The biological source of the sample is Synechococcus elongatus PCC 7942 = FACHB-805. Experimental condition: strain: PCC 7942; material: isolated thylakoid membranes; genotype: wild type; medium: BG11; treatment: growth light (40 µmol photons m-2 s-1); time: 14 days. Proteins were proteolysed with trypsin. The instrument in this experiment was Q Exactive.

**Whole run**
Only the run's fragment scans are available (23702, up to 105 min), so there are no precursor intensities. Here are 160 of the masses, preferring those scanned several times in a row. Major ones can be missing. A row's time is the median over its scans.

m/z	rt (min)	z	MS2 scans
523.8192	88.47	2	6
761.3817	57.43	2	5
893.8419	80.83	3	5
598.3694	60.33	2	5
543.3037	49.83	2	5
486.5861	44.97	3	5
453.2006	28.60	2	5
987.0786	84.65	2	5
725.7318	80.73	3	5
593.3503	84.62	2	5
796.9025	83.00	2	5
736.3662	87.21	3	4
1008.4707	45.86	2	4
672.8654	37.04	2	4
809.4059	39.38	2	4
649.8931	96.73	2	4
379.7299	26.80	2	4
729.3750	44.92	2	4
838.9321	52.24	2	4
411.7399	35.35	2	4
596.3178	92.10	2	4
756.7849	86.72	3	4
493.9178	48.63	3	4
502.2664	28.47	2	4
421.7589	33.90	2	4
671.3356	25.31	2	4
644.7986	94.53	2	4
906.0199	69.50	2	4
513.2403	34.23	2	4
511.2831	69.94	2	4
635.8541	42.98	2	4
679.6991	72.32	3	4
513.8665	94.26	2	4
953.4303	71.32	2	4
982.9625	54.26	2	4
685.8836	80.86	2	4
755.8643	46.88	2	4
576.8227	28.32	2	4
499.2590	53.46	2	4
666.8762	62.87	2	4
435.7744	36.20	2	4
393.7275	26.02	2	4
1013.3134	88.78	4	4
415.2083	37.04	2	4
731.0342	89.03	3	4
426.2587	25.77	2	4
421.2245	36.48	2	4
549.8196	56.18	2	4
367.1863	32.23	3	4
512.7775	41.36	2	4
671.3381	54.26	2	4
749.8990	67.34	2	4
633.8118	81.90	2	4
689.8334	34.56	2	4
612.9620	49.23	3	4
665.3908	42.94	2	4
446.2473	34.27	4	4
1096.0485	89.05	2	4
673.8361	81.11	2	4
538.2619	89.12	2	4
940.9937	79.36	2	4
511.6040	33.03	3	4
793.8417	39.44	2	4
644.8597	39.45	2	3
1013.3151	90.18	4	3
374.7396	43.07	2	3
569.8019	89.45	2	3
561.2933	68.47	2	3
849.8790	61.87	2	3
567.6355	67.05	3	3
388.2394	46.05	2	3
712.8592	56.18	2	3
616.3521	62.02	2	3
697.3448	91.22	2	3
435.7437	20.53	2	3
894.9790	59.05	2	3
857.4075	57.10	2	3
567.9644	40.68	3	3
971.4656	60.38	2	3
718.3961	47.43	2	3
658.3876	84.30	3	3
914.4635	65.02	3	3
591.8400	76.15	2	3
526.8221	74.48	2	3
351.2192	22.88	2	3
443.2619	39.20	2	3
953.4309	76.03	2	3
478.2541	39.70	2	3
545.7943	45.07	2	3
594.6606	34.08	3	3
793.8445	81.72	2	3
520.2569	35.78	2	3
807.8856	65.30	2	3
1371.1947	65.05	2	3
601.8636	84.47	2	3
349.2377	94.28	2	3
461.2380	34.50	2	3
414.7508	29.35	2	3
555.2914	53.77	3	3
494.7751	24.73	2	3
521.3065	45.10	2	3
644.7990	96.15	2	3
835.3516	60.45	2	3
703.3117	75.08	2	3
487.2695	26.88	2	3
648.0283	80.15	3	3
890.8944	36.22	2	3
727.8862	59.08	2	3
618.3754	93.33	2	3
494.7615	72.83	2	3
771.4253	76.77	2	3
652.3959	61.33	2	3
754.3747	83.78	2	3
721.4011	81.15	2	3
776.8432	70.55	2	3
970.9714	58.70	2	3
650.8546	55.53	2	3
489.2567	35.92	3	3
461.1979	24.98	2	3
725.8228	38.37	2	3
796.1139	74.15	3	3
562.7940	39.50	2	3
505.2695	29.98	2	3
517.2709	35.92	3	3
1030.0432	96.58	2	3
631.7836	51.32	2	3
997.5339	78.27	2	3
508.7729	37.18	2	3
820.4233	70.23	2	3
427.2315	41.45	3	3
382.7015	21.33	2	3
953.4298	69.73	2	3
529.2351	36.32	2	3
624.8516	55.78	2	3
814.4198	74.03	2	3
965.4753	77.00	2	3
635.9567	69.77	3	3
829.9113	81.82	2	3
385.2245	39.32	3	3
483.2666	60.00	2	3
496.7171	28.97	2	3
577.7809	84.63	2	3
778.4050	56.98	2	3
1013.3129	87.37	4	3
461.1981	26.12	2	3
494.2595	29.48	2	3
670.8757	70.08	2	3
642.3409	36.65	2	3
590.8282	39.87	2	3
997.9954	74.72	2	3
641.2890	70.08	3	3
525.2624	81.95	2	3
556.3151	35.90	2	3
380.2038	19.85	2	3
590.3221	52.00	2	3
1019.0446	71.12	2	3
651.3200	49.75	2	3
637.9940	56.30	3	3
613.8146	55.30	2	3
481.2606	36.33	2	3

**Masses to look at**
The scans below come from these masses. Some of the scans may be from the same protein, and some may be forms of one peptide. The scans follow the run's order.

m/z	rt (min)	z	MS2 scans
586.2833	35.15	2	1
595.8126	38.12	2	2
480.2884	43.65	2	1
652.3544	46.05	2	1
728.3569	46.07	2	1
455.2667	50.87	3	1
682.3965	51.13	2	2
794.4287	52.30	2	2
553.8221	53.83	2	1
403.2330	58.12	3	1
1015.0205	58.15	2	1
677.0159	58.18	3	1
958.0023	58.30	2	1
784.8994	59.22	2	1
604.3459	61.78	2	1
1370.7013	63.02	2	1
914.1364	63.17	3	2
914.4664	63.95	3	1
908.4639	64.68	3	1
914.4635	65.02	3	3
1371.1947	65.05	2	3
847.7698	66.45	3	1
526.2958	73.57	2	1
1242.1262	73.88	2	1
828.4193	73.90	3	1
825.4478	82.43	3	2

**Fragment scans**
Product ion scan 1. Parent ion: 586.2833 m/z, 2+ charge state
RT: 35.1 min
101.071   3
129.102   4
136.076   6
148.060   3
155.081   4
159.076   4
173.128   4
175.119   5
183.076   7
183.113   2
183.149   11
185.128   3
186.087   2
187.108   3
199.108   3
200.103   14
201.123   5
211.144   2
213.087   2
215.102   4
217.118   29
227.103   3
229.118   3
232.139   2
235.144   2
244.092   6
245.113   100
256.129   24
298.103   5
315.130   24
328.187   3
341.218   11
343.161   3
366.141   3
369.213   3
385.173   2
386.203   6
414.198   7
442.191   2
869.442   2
Assignment: AQDVIANGGTPE
Chance of being right: 0.90
Fragment matches:
101.071 immonium Q
148.060 y1
159.076 GT internal
183.076 b2-17
185.128 IA internal
186.087 AN internal
187.108 DV-28 internal
199.108 TP internal
200.103 b2
215.102 DV internal
227.103 y2-18
244.092 QD internal
245.113 y2
256.129 GTP internal
298.103 b3-17
315.130 b3
328.187 DVI internal
343.161 QDV internal
385.173 y4-18
386.203 a4
414.198 b4
442.191 y5-18

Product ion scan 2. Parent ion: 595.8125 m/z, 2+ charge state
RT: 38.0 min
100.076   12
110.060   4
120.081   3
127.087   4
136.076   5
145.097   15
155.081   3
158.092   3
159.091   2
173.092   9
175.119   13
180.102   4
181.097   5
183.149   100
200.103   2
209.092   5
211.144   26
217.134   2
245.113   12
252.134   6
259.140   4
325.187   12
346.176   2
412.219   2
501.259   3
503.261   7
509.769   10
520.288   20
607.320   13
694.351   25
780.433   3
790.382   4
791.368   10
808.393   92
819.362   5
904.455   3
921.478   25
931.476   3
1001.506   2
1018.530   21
Assignment: ATPINSSPFTR
Chance of being right: 0.99
Fragment matches:
120.081 immonium F
145.097 a2
155.081 b2-18
158.092 y1-17
173.092 b2
175.119 y1
183.149 PI-28 internal
211.144 PI internal
252.134 b3-18
259.140 y2-17
325.187 PIN internal
346.176 PFT internal
412.219 PINS internal
501.259 y9-17(2+)
503.261 y4-17
509.769 y9(2+)
520.288 y4
607.320 y5
694.351 y6
790.382 y7-18
791.368 y7-17
808.393 y7
904.455 y8-17
921.478 y8
1001.506 y9-17
1018.530 y9

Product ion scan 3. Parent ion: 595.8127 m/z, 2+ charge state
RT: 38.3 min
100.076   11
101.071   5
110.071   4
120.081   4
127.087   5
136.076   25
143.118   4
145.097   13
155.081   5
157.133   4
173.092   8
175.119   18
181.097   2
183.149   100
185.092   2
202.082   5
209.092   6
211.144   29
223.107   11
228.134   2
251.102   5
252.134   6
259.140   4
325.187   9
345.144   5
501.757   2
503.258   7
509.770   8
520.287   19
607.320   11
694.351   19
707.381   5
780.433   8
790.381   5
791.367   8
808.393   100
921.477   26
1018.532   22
Same precursor as scan 2 and at about the same time. Shared peaks include scan 2's y1, y4, y5, y6, y7, y8, y9 and y9(2+).
Assignment: ATPINSSPFTR
Chance of being right: 0.99
Fragment matches:
120.081 immonium F
145.097 a2
155.081 b2-18
173.092 b2
175.119 y1
183.149 PI-28 internal
185.092 SP internal
202.082 NS internal
211.144 PI internal
228.134 IN internal
252.134 b3-18
259.140 y2-17
325.187 PIN internal
503.258 y4-17
509.770 y9(2+)
520.287 y4
607.320 y5
694.351 y6
790.381 y7-18
791.367 y7-17
808.393 y7
921.477 y8
1018.532 y9

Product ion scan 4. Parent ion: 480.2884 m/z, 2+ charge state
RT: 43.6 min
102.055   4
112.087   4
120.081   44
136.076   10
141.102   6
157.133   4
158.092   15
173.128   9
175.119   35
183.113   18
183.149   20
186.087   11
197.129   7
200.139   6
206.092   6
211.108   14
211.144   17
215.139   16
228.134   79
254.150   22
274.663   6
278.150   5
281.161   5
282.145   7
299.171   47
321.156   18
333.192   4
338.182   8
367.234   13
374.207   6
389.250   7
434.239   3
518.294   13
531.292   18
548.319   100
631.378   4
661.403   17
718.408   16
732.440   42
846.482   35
Assignment: INALPIYR
Chance of being right: 0.99
Fragment matches:
112.087 immonium R-17
136.076 immonium Y
158.092 y1-17
175.119 y1
183.149 LP-28 internal
186.087 NA internal
200.139 a2
211.108 b2-17
211.144 LP internal
228.134 b2
274.663 y4(2+)
281.161 b3-18
282.145 b3-17
299.171 b3
321.156 y2-17
338.182 y2
374.207 PIY internal
434.239 y3-17
531.292 y4-17
548.319 y4
661.403 y5
732.440 y6
846.482 y7

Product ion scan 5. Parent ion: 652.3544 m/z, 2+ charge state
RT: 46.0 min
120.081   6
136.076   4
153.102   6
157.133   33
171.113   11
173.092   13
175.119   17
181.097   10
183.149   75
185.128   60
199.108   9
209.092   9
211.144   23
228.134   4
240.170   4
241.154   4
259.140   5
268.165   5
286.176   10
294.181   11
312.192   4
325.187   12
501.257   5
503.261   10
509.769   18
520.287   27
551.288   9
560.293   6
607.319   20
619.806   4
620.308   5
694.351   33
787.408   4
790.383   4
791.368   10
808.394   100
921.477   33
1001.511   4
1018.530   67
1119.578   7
Against scan 3, the neutral mass is about 113.08 Da heavier. The peaks in common include scan 3's y1, y4, y5, y6, y7, y8, y9 and y9(2+). Shifted by that mass: that scan's b2 to 286.176 (b3 here).
Assignment: LATPINSSPFTR
Chance of being right: 0.99
Fragment matches:
120.081 immonium F
157.133 a2
171.113 TP-28 internal
173.092 AT internal
175.119 y1
181.097 TP-18 internal
183.149 PI-28 internal
185.128 b2
199.108 TP internal
211.144 PI internal
228.134 IN internal
259.140 y2-17
268.165 b3-18
286.176 b3
294.181 TPI-18 internal
312.192 TPI internal
325.187 PIN internal
501.257 y9-17(2+)
503.261 y4-17
509.769 y9(2+)
520.287 y4
551.288 y10-18(2+)
560.293 y10(2+)
607.319 y5
694.351 y6
790.383 y7-18
791.368 y7-17
808.394 y7
921.477 y8
1001.511 y9-17
1018.530 y9
1119.578 y10

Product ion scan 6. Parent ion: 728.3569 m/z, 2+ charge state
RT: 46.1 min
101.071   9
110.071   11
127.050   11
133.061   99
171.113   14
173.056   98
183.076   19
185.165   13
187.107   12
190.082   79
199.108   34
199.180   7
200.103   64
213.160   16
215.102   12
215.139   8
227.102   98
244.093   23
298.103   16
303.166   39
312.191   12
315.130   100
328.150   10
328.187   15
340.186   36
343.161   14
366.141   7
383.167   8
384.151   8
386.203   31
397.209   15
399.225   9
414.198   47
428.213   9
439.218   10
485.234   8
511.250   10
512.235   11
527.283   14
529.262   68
Against scan 1, the neutral mass is about 284.15 Da heavier. The peaks in common include that scan's b2, b3 and b4. Moved by the same mass: that scan's y2 to 529.262 (y5 here).
Assignment: AQDVIANGGTPEIGN
Chance of being right: 0.99
Fragment matches:
101.071 immonium Q
133.061 y1
171.113 IG internal
173.056 y2-17
183.076 b2-17
185.165 VI-28 internal
187.107 DV-28 internal
190.082 y2
199.108 TP internal
200.103 b2
213.160 VI internal
215.102 DV internal
227.102 PE internal
244.093 QD internal
298.103 b3-17
303.166 y3
315.130 b3
328.150 TPE internal
328.187 DVI internal
340.186 PEI internal
343.161 QDV internal
386.203 a4
397.209 PEIG internal
399.225 DVIA internal
414.198 b4
511.250 y5-18
512.235 y5-17
527.283 b5
529.262 y5

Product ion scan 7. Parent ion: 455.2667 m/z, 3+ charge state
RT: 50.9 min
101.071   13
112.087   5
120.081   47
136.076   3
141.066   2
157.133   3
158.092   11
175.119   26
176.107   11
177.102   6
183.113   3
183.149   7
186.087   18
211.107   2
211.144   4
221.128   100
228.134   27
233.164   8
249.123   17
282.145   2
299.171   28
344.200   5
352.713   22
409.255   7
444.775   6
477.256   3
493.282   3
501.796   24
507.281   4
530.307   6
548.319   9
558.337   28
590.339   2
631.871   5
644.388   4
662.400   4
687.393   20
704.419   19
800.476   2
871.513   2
Assignment: TFINALPIYRR
Chance of being right: 0.99
Fragment matches:
112.087 immonium R-17
120.081 immonium F
136.076 immonium Y
158.092 y1-17
175.119 y1
183.149 LP-28 internal
186.087 NA internal
211.144 LP internal
221.128 a2
228.134 IN internal
249.123 b2
299.171 INA internal
344.200 b3-18
352.713 y5(2+)
409.255 y6(2+)
444.775 y7(2+)
477.256 y3-17
493.282 y8-17(2+)
501.796 y8(2+)
530.307 PIYR internal
558.337 y9(2+)
590.339 y4-17
631.871 y10(2+)
687.393 y5-17
704.419 y5
800.476 y6-17
871.513 y7-17

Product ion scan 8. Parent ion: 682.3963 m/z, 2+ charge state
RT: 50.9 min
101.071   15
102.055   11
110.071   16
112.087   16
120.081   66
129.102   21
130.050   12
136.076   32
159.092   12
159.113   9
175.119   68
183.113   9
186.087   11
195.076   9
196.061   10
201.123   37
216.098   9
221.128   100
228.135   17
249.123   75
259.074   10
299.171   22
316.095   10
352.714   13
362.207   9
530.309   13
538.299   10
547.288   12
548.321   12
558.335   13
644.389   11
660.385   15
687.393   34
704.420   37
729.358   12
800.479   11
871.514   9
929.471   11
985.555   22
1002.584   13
Same neutral mass as scan 7, in a different charge state and at about the same time. Shared peaks include scan 7's b2, y1, y5, y5(2+) and y9(2+).
Assignment: TFINALPIYRR
Chance of being right: 0.99
Fragment matches:
112.087 immonium R-17
120.081 immonium F
136.076 immonium Y
175.119 y1
186.087 NA internal
221.128 a2
228.135 IN internal
249.123 b2
299.171 INA internal
352.714 y5(2+)
362.207 b3
530.309 PIYR internal
547.288 b5
558.335 y9(2+)
687.393 y5-17
704.420 y5
800.479 y6-17
871.514 y7-17
985.555 y8-17
1002.584 y8

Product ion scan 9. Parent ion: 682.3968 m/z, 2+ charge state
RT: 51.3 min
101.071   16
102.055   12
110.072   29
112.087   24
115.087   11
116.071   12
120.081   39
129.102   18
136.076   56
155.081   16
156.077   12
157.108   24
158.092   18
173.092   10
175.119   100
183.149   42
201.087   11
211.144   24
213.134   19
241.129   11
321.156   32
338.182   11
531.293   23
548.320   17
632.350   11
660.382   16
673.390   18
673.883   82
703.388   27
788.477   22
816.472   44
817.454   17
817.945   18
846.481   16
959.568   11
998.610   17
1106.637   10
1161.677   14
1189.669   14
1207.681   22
Relative to scan 4, the neutral mass is about 404.22 Da heavier. The peaks in common include scan 4's y1, y2, y4 and y7. Moved by the same mass: that scan's b2 to 632.350 (b5 here), b3 to 703.388 (b6 here).
Assignment: RTFINALPIYR
Chance of being right: 0.99
Fragment matches:
112.087 immonium R-17
120.081 immonium F
136.076 immonium Y
157.108 y1-18
158.092 y1-17
175.119 y1
183.149 LP-28 internal
211.144 LP internal
241.129 b2-17
321.156 y2-17
338.182 y2
531.293 y4-17
548.320 y4
632.350 b5
673.390 p-18(2+)
673.883 p-17(2+)
703.388 b6
788.477 a7
816.472 b7
846.481 y7
959.568 y8
1106.637 y9
1161.677 a10
1189.669 b10
1207.681 y10

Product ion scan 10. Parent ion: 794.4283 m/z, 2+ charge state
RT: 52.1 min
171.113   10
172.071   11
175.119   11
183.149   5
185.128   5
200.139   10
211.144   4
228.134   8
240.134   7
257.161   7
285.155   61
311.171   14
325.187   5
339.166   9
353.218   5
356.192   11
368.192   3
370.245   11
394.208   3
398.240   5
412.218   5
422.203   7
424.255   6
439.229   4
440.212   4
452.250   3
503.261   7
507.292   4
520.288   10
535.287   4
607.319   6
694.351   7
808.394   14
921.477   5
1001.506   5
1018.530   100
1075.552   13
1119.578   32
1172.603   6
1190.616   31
Relative to scan 5, the neutral mass is about 284.15 Da heavier. The peaks in common include scan 5's y1, y4, y5, y6, y7, y8, y9 and y10.
Assignment: IGNLATPINSSPFTR
Chance of being right: 0.99
Fragment matches:
171.113 b2
172.071 GN internal
175.119 y1
183.149 PI-28 internal
185.128 LA internal
200.139 NL-28 internal
211.144 PI internal
228.134 NL internal
257.161 a3
285.155 b3
325.187 PIN internal
356.192 GNLA internal
370.245 a4
398.240 b4
412.218 PINS internal
452.250 b5-17
503.261 y4-17
520.288 y4
607.319 y5
694.351 y6
808.394 y7
921.477 y8
1001.506 y9-17
1018.530 y9
1119.578 y10
1172.603 y11-18
1190.616 y11

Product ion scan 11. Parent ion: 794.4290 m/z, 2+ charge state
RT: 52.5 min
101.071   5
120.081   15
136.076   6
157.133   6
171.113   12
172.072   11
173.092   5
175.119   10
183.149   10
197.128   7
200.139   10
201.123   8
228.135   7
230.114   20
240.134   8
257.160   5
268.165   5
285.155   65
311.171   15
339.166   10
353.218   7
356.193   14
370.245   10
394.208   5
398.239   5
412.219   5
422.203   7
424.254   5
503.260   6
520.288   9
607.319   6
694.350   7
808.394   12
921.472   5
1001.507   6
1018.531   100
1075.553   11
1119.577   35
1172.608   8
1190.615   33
The same precursor as scan 10 and at about the same time. Shared peaks include scan 10's y4, y5, y6, y7, y8, y9, y10 and y11.
Assignment: IGNLATPINSSPFTR
Chance of being right: 0.99
Fragment matches:
120.081 immonium F
171.113 b2
172.072 GN internal
173.092 AT internal
175.119 y1
200.139 NL-28 internal
228.135 NL internal
257.160 a3
285.155 b3
356.193 GNLA internal
370.245 a4
398.239 b4
412.219 PINS internal
503.260 y4-17
520.288 y4
607.319 y5
694.350 y6
808.394 y7
921.472 y8
1001.507 y9-17
1018.531 y9
1119.577 y10
1172.608 y11-18
1190.615 y11

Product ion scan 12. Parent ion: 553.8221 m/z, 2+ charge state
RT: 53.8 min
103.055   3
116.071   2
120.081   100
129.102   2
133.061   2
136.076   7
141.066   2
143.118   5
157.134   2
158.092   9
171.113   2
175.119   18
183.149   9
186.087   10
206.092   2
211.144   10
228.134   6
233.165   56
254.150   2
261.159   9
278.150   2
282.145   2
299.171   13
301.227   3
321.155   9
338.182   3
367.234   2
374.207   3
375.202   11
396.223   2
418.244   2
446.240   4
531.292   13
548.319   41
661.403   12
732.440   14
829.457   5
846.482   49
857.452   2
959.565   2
Against scan 4, the neutral mass is about 147.07 Da heavier. Shared peaks include scan 4's y1, y2, y4, y5, y6 and y7. Shifted by that mass: scan 4's b2 to 375.202 (b3 here), b3 to 446.240 (b4 here).
Assignment: FINALPIYR
Chance of being right: 0.99
Fragment matches:
120.081 immonium F
136.076 immonium Y
158.092 y1-17
175.119 y1
183.149 LP-28 internal
186.087 NA internal
211.144 LP internal
228.134 IN internal
233.165 a2
261.159 b2
299.171 INA internal
321.155 y2-17
338.182 y2
374.207 PIY internal
375.202 b3
396.223 NALP internal
418.244 a4
446.240 b4
531.292 y4-17
548.319 y4
661.403 y5
732.440 y6
829.457 y7-17
846.482 y7
959.565 y8

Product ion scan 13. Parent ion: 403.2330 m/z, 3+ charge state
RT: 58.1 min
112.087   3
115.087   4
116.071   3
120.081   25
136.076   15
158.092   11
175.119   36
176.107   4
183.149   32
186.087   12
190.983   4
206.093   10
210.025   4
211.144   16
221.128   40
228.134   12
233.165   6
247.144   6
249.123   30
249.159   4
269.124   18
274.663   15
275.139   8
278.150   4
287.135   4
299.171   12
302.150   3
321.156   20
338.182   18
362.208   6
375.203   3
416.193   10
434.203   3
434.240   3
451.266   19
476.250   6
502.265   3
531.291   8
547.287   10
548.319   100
Against scan 12, the neutral mass is about 101.05 Da heavier. Recurring here: scan 12's y1, y2 and y4. Shifted by that mass: that scan's b2 to 362.208 (b3 here), b3 to 476.250 (b4 here), b4 to 547.287 (b5 here).
Assignment: TFINALPIYR
Chance of being right: 0.99
Fragment matches:
112.087 immonium R-17
120.081 immonium F
136.076 immonium Y
158.092 y1-17
175.119 y1
183.149 LP-28 internal
186.087 NA internal
211.144 LP internal
221.128 a2
228.134 IN internal
249.123 b2
274.663 y4(2+)
299.171 INA internal
321.156 y2-17
338.182 y2
362.208 b3
375.203 FIN internal
434.240 y3-17
451.266 y3
476.250 b4
531.291 y4-17
547.287 b5
548.319 y4

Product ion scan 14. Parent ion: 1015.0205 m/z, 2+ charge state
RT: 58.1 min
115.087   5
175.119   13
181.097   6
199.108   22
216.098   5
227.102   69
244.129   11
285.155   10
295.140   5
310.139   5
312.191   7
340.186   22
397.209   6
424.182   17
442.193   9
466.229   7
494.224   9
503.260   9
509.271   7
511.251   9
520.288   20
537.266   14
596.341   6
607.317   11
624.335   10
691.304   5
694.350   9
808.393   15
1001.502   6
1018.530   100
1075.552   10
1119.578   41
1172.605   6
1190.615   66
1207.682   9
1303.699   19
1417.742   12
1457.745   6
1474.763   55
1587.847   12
Compared with scan 11, this peptide measures about 441.18 Da heavier. Shared peaks include scan 11's y1, y4, y5, y6, y7, y9, y10 and y11.
Assignment: GGTPEIGNLATPINSSPFTR
Chance of being right: 0.99
Fragment matches:
175.119 y1
181.097 TP-18 internal
199.108 TP internal
216.098 b3
227.102 PE internal
285.155 IGN internal
295.140 b4-18
312.191 TPI internal
340.186 PEI internal
397.209 PEIG internal
424.182 b5-18
442.193 b5
503.260 y4-17
511.251 PEIGN internal
520.288 y4
537.266 b6-18
607.317 y5
624.335 PEIGNL internal
694.350 y6
808.393 y7
1001.502 y9-17
1018.530 y9
1119.578 y10
1172.605 y11-18
1190.615 y11
1303.699 y12
1417.742 y13
1457.745 y14-17
1474.763 y14
1587.847 y15

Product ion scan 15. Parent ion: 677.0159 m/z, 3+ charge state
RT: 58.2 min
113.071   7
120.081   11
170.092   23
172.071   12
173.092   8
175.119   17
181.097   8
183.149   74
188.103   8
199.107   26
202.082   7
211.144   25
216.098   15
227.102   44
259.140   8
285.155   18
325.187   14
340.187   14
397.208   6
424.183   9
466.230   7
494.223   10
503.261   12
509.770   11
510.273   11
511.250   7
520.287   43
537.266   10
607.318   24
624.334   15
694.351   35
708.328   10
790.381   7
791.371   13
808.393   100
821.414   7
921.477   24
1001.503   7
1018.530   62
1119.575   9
The same neutral mass as scan 14, in a different charge state and at about the same time. Shared peaks include scan 14's b3, y1, y4, y5, y6, y7, y9 and y10.
Assignment: GGTPEIGNLATPINSSPFTR
Chance of being right: 0.90
Fragment matches:
120.081 immonium F
172.071 GN internal
173.092 AT internal
175.119 y1
181.097 TP-18 internal
183.149 PI-28 internal
188.103 a3
199.107 TP internal
202.082 NS internal
211.144 PI internal
216.098 b3
227.102 PE internal
259.140 y2-17
285.155 IGN internal
325.187 PIN internal
340.187 PEI internal
397.208 PEIG internal
424.183 b5-18
503.261 y4-17
509.770 y9(2+)
510.273 y9(2+) M+1
511.250 PEIGN internal
520.287 y4
537.266 b6-18
607.318 y5
624.334 PEIGNL internal
694.351 y6
708.328 b8-18
790.381 y7-18
791.371 y7-17
808.393 y7
821.414 b9-18
921.477 y8
1001.503 y9-17
1018.530 y9
1119.575 y10

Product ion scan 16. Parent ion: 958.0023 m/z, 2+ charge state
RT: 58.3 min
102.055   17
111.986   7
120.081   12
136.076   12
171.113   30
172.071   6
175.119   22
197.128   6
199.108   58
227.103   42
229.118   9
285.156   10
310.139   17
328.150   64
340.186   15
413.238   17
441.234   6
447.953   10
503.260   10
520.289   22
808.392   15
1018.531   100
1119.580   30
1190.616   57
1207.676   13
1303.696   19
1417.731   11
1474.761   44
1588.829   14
Compared with scan 15, the neutral mass is about 114.04 Da lighter. The peaks in common include scan 15's y1, y4, y7, y9 and y10.
Assignment: TPEIGNLATPINSSPFTR
Chance of being right: 0.99
Fragment matches:
102.055 immonium E
120.081 immonium F
171.113 a2
172.071 GN internal
175.119 y1
199.108 b2
227.103 PE internal
285.156 IGN internal
310.139 b3-18
328.150 b3
340.186 PEI internal
413.238 a4
441.234 b4
503.260 y4-17
520.289 y4
808.392 y7
1018.531 y9
1119.580 y10
1190.616 y11
1303.696 y12
1417.731 y13
1474.761 y14

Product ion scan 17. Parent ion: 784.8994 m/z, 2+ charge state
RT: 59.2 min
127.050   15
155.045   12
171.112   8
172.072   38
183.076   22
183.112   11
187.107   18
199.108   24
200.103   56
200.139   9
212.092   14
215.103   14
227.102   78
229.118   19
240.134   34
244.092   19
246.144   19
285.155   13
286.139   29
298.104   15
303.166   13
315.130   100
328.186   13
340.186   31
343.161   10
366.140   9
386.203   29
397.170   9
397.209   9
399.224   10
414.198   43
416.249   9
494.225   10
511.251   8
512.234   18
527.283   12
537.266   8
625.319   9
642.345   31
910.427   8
Compared with scan 6, the neutral mass is about 113.09 Da heavier. The peaks in common include scan 6's b2, b3, b4 and b5. Shifted by that mass: that scan's y1 to 246.144 (y2 here), y2 to 303.166 (y3 here), y3 to 416.249 (y4 here), y5 to 642.345 (y6 here).
Assignment: AQDVIANGGTPEIGNL
Chance of being right: 0.99
Fragment matches:
171.112 IG internal
172.072 NG internal
183.076 b2-17
187.107 DV-28 internal
199.108 TP internal
200.103 b2
215.103 DV internal
227.102 PE internal
229.118 y2-17
244.092 QD internal
246.144 y2
285.155 y3-18
286.139 y3-17
298.104 b3-17
303.166 y3
315.130 b3
328.186 DVI internal
340.186 PEI internal
343.161 QDV internal
386.203 a4
397.170 b4-17
397.209 PEIG internal
399.224 y4-17
414.198 b4
416.249 y4
511.251 PEIGN internal
527.283 b5
625.319 y6-17
642.345 y6
910.427 b10-17

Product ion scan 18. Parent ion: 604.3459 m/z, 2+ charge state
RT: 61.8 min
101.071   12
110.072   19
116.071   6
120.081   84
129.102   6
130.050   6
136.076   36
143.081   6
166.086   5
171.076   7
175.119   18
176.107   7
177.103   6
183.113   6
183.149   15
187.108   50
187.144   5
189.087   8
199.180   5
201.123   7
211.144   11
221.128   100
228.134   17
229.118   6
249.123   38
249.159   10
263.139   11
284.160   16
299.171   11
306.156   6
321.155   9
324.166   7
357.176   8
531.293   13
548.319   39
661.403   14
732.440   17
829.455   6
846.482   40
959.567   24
The same neutral mass as scan 13, at another charge, but 4 min later. Shared peaks include that scan's b2, y1 and y4.
Assignment: TFINALPIYR
Chance of being right: 0.99
Fragment matches:
120.081 immonium F
136.076 immonium Y
175.119 y1
183.149 LP-28 internal
211.144 LP internal
221.128 a2
228.134 IN internal
249.123 b2
299.171 INA internal
321.155 y2-17
531.293 y4-17
548.319 y4
661.403 y5
732.440 y6
829.455 y7-17
846.482 y7
959.567 y8

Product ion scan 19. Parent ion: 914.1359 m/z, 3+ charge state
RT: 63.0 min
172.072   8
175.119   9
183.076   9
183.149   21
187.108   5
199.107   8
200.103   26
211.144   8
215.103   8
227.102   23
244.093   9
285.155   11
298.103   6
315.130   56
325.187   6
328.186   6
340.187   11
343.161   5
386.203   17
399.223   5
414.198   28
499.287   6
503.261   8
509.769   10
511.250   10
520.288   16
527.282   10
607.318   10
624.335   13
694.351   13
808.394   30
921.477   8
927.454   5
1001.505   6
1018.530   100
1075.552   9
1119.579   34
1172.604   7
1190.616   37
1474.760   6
Against scan 14, the neutral mass is about 711.36 Da heavier. The peaks in common include that scan's y4, y5, y6, y7, y9, y10, y11 and y14. Shifted by that mass: that scan's b3 to 927.454 (b10 here).
Assignment: AQDVIANGGTPEIGNLATPINSSPFTR
Chance of being right: 0.99
Fragment matches:
172.072 NG internal
175.119 y1
183.076 b2-17
183.149 PI-28 internal
187.108 DV-28 internal
199.107 TP internal
200.103 b2
211.144 PI internal
215.103 DV internal
227.102 PE internal
244.093 QD internal
285.155 IGN internal
298.103 b3-17
315.130 b3
325.187 PIN internal
328.186 DVI internal
340.187 PEI internal
343.161 QDV internal
386.203 a4
399.223 DVIA internal
414.198 b4
499.287 a5
503.261 y4-17
509.769 y9(2+)
511.250 PEIGN internal
520.288 y4
527.282 b5
607.318 y5
624.335 PEIGNL internal
694.351 y6
808.394 y7
921.477 y8
927.454 b10
1001.505 y9-17
1018.530 y9
1119.579 y10
1172.604 y11-18
1190.616 y11
1474.760 y14

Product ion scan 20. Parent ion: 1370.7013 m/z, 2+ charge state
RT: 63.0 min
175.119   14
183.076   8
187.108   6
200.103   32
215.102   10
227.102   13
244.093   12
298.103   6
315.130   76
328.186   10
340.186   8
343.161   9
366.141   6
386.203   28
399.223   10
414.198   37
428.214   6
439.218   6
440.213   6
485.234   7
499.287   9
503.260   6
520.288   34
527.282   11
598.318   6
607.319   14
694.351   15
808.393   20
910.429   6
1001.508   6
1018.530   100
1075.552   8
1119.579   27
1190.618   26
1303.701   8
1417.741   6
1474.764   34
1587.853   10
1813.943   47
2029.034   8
Same neutral mass as scan 19, at another charge and at about the same time. Shared peaks include scan 19's y4, y5, y6, y7, y9, y10, y11 and y14.
Assignment: AQDVIANGGTPEIGNLATPINSSPFTR
Chance of being right: 0.99
Fragment matches:
175.119 y1
183.076 b2-17
187.108 DV-28 internal
200.103 b2
215.102 DV internal
227.102 PE internal
244.093 QD internal
298.103 b3-17
315.130 b3
328.186 DVI internal
340.186 PEI internal
343.161 QDV internal
386.203 a4
399.223 DVIA internal
414.198 b4
499.287 a5
503.260 y4-17
520.288 y4
527.282 b5
598.318 b6
607.319 y5
694.351 y6
808.393 y7
910.429 b10-17
1001.508 y9-17
1018.530 y9
1119.579 y10
1190.618 y11
1303.701 y12
1417.741 y13
1474.764 y14
1587.853 y15
1813.943 y17
2029.034 y20

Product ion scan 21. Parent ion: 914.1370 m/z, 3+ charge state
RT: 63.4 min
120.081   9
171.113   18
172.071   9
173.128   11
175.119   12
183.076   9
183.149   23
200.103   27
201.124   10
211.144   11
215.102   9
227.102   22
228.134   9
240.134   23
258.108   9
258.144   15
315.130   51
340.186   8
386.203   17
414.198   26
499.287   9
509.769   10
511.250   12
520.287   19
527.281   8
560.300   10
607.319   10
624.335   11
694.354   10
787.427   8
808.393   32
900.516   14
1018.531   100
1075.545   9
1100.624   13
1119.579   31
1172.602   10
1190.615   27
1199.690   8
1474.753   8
The same neutral mass as scan 20, at another charge and at about the same time. The peaks in common include scan 20's y4, y5, y6, y7, y9, y10, y11 and y14.
Assignment: AQDVIANGGTPEIGNLATPINSSPFTR
Chance of being right: 0.99
Fragment matches:
120.081 immonium F
171.113 IG internal
172.071 NG internal
175.119 y1
183.076 b2-17
183.149 PI-28 internal
200.103 b2
211.144 PI internal
215.102 DV internal
227.102 PE internal
228.134 NL internal
315.130 b3
340.186 PEI internal
386.203 a4
414.198 b4
499.287 a5
509.769 y9(2+)
511.250 PEIGN internal
520.287 y4
527.281 b5
607.319 y5
624.335 PEIGNL internal
694.354 y6
808.393 y7
1018.531 y9
1119.579 y10
1172.602 y11-18
1190.615 y11
1474.753 y14

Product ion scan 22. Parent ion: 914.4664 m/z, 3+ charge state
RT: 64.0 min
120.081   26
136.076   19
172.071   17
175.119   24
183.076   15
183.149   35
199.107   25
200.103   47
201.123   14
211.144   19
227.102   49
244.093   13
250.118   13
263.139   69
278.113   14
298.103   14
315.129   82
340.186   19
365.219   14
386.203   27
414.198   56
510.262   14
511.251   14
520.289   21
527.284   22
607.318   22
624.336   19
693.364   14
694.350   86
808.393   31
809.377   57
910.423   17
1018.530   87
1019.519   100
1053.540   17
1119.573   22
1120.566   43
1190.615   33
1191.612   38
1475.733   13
Relative to scan 21, this peptide measures about 0.99 Da heavier. Recurring here: that scan's b2, b3, b4, b5, y1, y4, y5 and y6. Moved by the same mass, divided by the ion's charge: scan 21's y7 to 809.377, y9 to 1019.519, y9(2+) to 510.262, y10 to 1120.566.
Assignment: AQDVIANGGTPEIGNLATPIN(+0.98)SSPFTR
Chance of being right: 0.95
Fragment matches:
120.081 immonium F
172.071 NG internal
175.119 y1
183.076 b2-17
183.149 PI-28 internal
199.107 TP internal
200.103 b2
211.144 PI internal
227.102 PE internal
244.093 QD internal
298.103 b3-17
315.129 b3
340.186 PEI internal
386.203 a4
414.198 b4
510.262 y9(2+)
511.251 PEIGN internal
520.289 y4
527.284 b5
607.318 y5
624.336 PEIGNL internal
694.350 y6
808.393 b9-18
809.377 y7
910.423 b10-17
1019.519 y9
1120.566 y10

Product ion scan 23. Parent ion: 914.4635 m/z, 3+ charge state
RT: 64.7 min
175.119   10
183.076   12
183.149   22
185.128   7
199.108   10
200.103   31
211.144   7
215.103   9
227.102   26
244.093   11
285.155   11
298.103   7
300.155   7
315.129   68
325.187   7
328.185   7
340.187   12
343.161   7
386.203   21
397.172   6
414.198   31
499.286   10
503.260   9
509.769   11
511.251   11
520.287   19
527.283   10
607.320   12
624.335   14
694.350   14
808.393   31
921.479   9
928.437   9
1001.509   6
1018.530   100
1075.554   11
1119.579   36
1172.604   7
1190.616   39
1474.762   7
Same precursor as scan 22. A modification may sit on another residue here, which would move the fragments between the two sites. The peaks in common include that scan's b2, b3, b4, b5, y1, y4, y5 and y6.
Assignment: AQDVIAN(+0.98)GGTPEIGNLATPINSSPFTR
Chance of being right: 0.90
Fragment matches:
175.119 y1
183.076 b2-17
183.149 PI-28 internal
185.128 IA internal
199.108 TP internal
200.103 b2
211.144 PI internal
215.103 DV internal
227.102 PE internal
244.093 QD internal
285.155 IGN internal
298.103 b3-17
300.155 IAN(+0.98) internal
315.129 b3
325.187 PIN internal
328.185 DVI internal
340.187 PEI internal
343.161 QDV internal
386.203 a4
397.172 b4-17
414.198 b4
499.286 a5
503.260 y4-17
509.769 y9(2+)
511.251 PEIGN internal
520.287 y4
527.283 b5
607.320 y5
624.335 PEIGNL internal
694.350 y6
808.393 y7
921.479 y8
928.437 b10
1001.509 y9-17
1018.530 y9
1119.579 y10
1172.604 y11-18
1190.616 y11
1474.762 y14

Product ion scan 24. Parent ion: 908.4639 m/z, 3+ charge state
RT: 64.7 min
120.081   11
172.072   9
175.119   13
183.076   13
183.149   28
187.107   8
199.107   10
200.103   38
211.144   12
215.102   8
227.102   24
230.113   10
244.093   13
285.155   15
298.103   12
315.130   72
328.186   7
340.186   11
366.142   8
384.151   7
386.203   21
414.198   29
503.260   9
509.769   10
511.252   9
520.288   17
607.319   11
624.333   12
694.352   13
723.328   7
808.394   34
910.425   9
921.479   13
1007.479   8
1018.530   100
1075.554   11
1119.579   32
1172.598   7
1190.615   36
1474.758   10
Relative to scan 19, the neutral mass is about 17.02 Da lighter. The peaks in common include that scan's y6, y7, y8, y9, y9(2+), y10, y11 and y14. Shifted by that mass: scan 19's b10 to 910.425.
Assignment: AQDVIAN(-17.03)GGTPEIGNLATPINSSPFTR
Chance of being right: 0.65
Alternatives: something else 0.35
Fragment matches:
120.081 immonium F
172.072 GN internal
175.119 y1
183.076 b2-17
183.149 PI-28 internal
187.107 DV-28 internal
199.107 TP internal
200.103 b2
211.144 PI internal
215.102 DV internal
227.102 PE internal
244.093 QD internal
285.155 IGN internal
298.103 b3-17
315.130 b3
328.186 DVI internal
340.186 PEI internal
386.203 a4
414.198 b4
503.260 y4-17
509.769 y9(2+)
511.252 PEIGN internal
520.288 y4
607.319 y5
624.333 PEIGNL internal
694.352 y6
808.394 y7
910.425 b10
921.479 y8
1007.479 b11
1018.530 y9
1119.579 y10
1172.598 y11-18
1190.615 y11
1474.758 y14

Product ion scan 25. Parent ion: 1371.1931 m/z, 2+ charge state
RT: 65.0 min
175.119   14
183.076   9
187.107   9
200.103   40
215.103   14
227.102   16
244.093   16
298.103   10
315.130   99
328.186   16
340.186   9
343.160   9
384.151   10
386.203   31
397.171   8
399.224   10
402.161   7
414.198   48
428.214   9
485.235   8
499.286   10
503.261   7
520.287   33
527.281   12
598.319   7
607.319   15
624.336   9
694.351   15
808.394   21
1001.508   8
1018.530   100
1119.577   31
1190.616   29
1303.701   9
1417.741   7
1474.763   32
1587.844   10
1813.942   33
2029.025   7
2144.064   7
Same neutral mass as scan 23, in a different charge state and at about the same time. The peaks in common include that scan's y4, y5, y6, y7, y9, y10, y11 and y14.
Assignment: AQDVIAN(+0.98)GGTPEIGNLATPINSSPFTR
Chance of being right: 0.98
Fragment matches:
175.119 y1
183.076 b2-17
187.107 DV-28 internal
200.103 b2
215.103 DV internal
227.102 PE internal
244.093 QD internal
298.103 b3-17
315.130 b3
328.186 DVI internal
340.186 PEI internal
343.160 QDV internal
386.203 a4
397.171 b4-17
399.224 DVIA internal
414.198 b4
499.286 a5
503.261 y4-17
520.287 y4
527.281 b5
598.319 b6
607.319 y5
624.336 PEIGNL internal
694.351 y6
808.394 y7
1001.508 y9-17
1018.530 y9
1119.577 y10
1190.616 y11
1303.701 y12
1417.741 y13
1474.763 y14
1587.844 y15
1813.942 y17
2029.025 y20
2144.064 y21

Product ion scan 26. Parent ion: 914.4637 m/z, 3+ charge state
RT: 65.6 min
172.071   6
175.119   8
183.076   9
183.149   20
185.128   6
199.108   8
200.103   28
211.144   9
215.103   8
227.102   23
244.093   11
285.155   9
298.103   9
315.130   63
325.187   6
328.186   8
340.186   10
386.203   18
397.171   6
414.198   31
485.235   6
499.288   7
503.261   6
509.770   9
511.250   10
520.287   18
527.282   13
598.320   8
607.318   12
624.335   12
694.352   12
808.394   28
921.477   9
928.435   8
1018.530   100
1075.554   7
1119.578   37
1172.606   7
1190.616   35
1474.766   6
The same precursor as scan 23. Recurring here: scan 23's y6, y7, y8, y9, y9(2+), y10, y11 and y14.
Assignment: AQDVIAN(+0.98)GGTPEIGNLATPINSSPFTR
Chance of being right: 0.90
Fragment matches:
172.071 GN internal
175.119 y1
183.076 b2-17
183.149 PI-28 internal
185.128 IA internal
199.108 TP internal
200.103 b2
211.144 PI internal
215.103 DV internal
227.102 PE internal
244.093 QD internal
285.155 IGN internal
298.103 b3-17
315.130 b3
325.187 PIN internal
328.186 DVI internal
340.186 PEI internal
386.203 a4
397.171 b4-17
414.198 b4
499.288 a5
503.261 y4-17
509.770 y9(2+)
511.250 PEIGN internal
520.287 y4
527.282 b5
598.320 b6
607.318 y5
624.335 PEIGNL internal
694.352 y6
808.394 y7
921.477 y8
928.435 b10
1018.530 y9
1119.578 y10
1172.606 y11-18
1190.616 y11
1474.766 y14

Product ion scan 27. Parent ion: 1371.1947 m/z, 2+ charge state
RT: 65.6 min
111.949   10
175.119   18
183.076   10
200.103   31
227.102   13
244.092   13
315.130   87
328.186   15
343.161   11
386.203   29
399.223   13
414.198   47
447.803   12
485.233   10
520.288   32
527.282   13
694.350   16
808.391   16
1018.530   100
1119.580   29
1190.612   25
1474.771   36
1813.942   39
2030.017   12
Same neutral mass as scan 22, in a different charge state, but 2 min later. A modification may sit on another residue here, which would move the fragments between the two sites. Shared peaks include that scan's b2, b3, b4, b5, y1, y4 and y6.
Assignment: AQDVIAN(+0.98)GGTPEIGNLATPINSSPFTR
Chance of being right: 0.85
Alternatives: something else 0.15
Fragment matches:
175.119 y1
183.076 b2-17
200.103 b2
227.102 PE internal
244.092 QD internal
315.130 b3
328.186 DVI internal
343.161 QDV internal
386.203 a4
399.223 DVIA internal
414.198 b4
520.288 y4
527.282 b5
694.350 y6
808.391 y7
1018.530 y9
1119.580 y10
1190.612 y11
1474.771 y14
1813.942 y17
2030.017 b21-18

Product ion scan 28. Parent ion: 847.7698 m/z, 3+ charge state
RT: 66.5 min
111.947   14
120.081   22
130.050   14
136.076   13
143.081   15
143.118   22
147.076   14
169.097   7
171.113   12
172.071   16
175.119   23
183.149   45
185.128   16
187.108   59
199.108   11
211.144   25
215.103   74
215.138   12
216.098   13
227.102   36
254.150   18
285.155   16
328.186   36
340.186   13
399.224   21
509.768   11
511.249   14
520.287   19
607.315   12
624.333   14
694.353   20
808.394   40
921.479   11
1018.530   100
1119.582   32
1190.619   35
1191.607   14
Against scan 19, the neutral mass is about 199.10 Da lighter. Recurring here: scan 19's y5, y6, y7, y8, y9, y9(2+), y10 and y11. Shifted by that mass: that scan's b4 to 215.103 (b2 here), b5 to 328.186 (b3 here).
Assignment: DVIANGGTPEIGNLATPINSSPFTR
Chance of being right: 0.99
Fragment matches:
120.081 immonium F
143.118 IG-28 internal
171.113 IG internal
172.071 NG internal
175.119 y1
183.149 PI-28 internal
185.128 IA internal
187.108 a2
199.108 TP internal
211.144 PI internal
215.103 b2
216.098 GGT internal
227.102 PE internal
285.155 IGN internal
328.186 b3
340.186 PEI internal
399.224 b4
509.768 y9(2+)
511.249 PEIGN internal
520.287 y4
607.315 y5
624.333 PEIGNL internal
694.353 y6
808.394 y7
921.479 y8
1018.530 y9
1119.582 y10
1190.619 y11

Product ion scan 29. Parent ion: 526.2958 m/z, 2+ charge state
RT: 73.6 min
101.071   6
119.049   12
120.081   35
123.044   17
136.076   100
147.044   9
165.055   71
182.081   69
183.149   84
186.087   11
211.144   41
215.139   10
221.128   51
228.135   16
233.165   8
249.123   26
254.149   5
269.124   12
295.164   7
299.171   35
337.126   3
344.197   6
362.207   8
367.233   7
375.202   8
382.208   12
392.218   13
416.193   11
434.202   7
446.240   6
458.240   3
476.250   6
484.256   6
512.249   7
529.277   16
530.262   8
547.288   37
Relative to scan 13, the neutral mass is about 156.10 Da lighter. The peaks in common include scan 13's b2, b3, b4 and b5. Shifted by that mass: that scan's y2 to 182.081 (y1 here), y3 to 295.164 (y2 here), y4 to 392.218 (y3 here).
Assignment: TFINALPIY
Chance of being right: 0.99
Fragment matches:
120.081 immonium F
136.076 immonium Y
182.081 y1
183.149 LP-28 internal
186.087 NA internal
211.144 LP internal
221.128 a2
228.135 IN internal
249.123 b2
295.164 y2
299.171 INA internal
344.197 b3-18
362.207 b3
375.202 FIN internal
392.218 y3
446.240 FINA internal
458.240 b4-18
476.250 b4
529.277 b5-18
530.262 b5-17
547.288 b5

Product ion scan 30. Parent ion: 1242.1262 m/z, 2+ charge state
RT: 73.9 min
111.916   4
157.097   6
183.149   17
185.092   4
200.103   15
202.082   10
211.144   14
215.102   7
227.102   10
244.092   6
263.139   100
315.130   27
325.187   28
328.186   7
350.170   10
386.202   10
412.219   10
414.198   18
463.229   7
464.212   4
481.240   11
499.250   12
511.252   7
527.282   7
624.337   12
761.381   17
Against scan 19, the neutral mass is about 257.15 Da lighter. The peaks in common include that scan's b2, b3, b4 and b5. Moved by the same mass: that scan's y4 to 263.139 (y2 here), y5 to 350.170 (y3 here), y9 to 761.381 (y7 here).
Assignment: AQDVIANGGTPEIGNLATPINSSPF
Chance of being right: 0.90
Fragment matches:
157.097 SP-28 internal
183.149 PI-28 internal
185.092 SP internal
200.103 b2
202.082 NS internal
211.144 PI internal
215.102 DV internal
227.102 PE internal
244.092 QD internal
263.139 y2
315.130 b3
325.187 PIN internal
328.186 DVI internal
350.170 y3
386.202 a4
412.219 PINS internal
414.198 b4
499.250 PINSS internal
511.252 PEIGN internal
527.282 b5
624.337 PEIGNL internal
761.381 y7

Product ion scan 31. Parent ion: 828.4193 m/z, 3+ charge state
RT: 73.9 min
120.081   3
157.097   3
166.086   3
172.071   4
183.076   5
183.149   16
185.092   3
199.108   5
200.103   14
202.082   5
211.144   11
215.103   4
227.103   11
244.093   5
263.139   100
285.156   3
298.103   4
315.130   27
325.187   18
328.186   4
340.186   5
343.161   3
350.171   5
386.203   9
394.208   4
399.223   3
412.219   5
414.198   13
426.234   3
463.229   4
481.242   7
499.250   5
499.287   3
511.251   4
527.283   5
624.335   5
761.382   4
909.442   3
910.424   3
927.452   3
Same neutral mass as scan 30, in a different charge state and at about the same time. Shared peaks include that scan's b2, b3, b4, b5, y2, y3 and y7.
Assignment: AQDVIANGGTPEIGNLATPINSSPF
Chance of being right: 0.90
Fragment matches:
120.081 immonium F
157.097 SP-28 internal
166.086 y1
172.071 NG internal
183.076 b2-17
183.149 PI-28 internal
185.092 SP internal
199.108 TP internal
200.103 b2
202.082 NS internal
211.144 PI internal
215.103 DV internal
227.103 PE internal
244.093 QD internal
263.139 y2
285.156 IGN internal
298.103 b3-17
315.130 b3
325.187 PIN internal
328.186 DVI internal
340.186 PEI internal
343.161 QDV internal
350.171 y3
386.203 a4
399.223 DVIA internal
412.219 PINS internal
414.198 b4
426.234 TPIN internal
499.250 PINSS internal
499.287 a5
511.251 PEIGN internal
527.283 b5
624.335 PEIGNL internal
761.382 y7
909.442 b10-18
910.424 b10-17
927.452 b10

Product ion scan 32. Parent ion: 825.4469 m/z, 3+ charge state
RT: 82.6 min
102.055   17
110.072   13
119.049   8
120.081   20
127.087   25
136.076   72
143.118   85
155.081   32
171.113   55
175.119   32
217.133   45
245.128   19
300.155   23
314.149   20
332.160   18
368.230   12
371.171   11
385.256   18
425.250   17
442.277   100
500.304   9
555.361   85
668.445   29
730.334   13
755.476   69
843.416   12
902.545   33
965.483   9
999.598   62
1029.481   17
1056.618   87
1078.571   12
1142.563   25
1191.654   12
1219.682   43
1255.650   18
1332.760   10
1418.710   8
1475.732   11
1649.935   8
Assignment: GLEIGM(+15.99)AHGFLLYGPFSILGPLR
Chance of being right: 0.98
Fragment matches:
102.055 immonium E
110.072 immonium H
120.081 immonium F
127.087 GP-28 internal
136.076 immonium Y
143.118 a2
155.081 GP internal
171.113 b2
175.119 y1
217.133 PF-28 internal
245.128 PF internal
300.155 b3
314.149 PFS-18 internal
332.160 PFS internal
368.230 y3-17
385.256 y3
425.250 y4-17
442.277 y4
500.304 y9(2+)
555.361 y5
668.445 y6
755.476 y7
902.545 y8
965.483 b10-64
999.598 y9
1029.481 b10
1056.618 y10
1078.571 b11-64
1142.563 b11
1191.654 b12-64
1219.682 y11
1255.650 b12
1332.760 y12
1418.710 b13
1475.732 b14
1649.935 y15

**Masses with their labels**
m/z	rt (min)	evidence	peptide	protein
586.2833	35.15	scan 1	AQDVIANGGTPE	psaL
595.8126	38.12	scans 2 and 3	ATPINSSPFTR	psaL
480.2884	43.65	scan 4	INALPIYR	psaL
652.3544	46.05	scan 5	LATPINSSPFTR	psaL
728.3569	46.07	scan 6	AQDVIANGGTPEIGN	psaL
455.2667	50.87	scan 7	TFINALPIYRR	psaL
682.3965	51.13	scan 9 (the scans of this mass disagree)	RTFINALPIYR	psaL
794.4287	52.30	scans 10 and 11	IGNLATPINSSPFTR	psaL
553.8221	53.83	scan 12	FINALPIYR	psaL
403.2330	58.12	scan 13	TFINALPIYR	psaL
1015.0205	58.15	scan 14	GGTPEIGNLATPINSSPFTR	psaL
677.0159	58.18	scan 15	GGTPEIGNLATPINSSPFTR	psaL
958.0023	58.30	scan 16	TPEIGNLATPINSSPFTR	psaL
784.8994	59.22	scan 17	AQDVIANGGTPEIGNL	psaL
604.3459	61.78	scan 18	TFINALPIYR	psaL
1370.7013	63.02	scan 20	AQDVIANGGTPEIGNLATPINSSPFTR	psaL
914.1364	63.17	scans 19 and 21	AQDVIANGGTPEIGNLATPINSSPFTR	psaL
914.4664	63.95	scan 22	AQDVIANGGTPEIGNLATPIN(+0.98)SSPFTR	psaL
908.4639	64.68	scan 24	AQDVIAN(-17.03)GGTPEIGNLATPINSSPFTR (uncertain)	psaL, if the peptide is right
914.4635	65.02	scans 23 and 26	AQDVIAN(+0.98)GGTPEIGNLATPINSSPFTR	psaL
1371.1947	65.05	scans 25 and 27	AQDVIAN(+0.98)GGTPEIGNLATPINSSPFTR	psaL
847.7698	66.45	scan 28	DVIANGGTPEIGNLATPINSSPFTR	psaL
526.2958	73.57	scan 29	TFINALPIY	psaL
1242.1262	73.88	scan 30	AQDVIANGGTPEIGNLATPINSSPF	psaL
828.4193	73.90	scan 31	AQDVIANGGTPEIGNLATPINSSPF	psaL
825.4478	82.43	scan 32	GLEIGM(+15.99)AHGFLLYGPFSILGPLR	psaL

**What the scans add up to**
- Scans 1, 2, 3, 4, 5, 6, 7, 8, 9, 10, 11, 12, 13, 14, 15, 16, 17, 18, 19, 20, 21, 22, 23, 25, 26, 27, 28, 29, 30, 31 and 32: 18 peptides of Photosystem I reaction center subunit XI (psaL, P95822). These scans cover residues 2-39 and 47-69 of its 166 residues. Scan 24 may belong here too.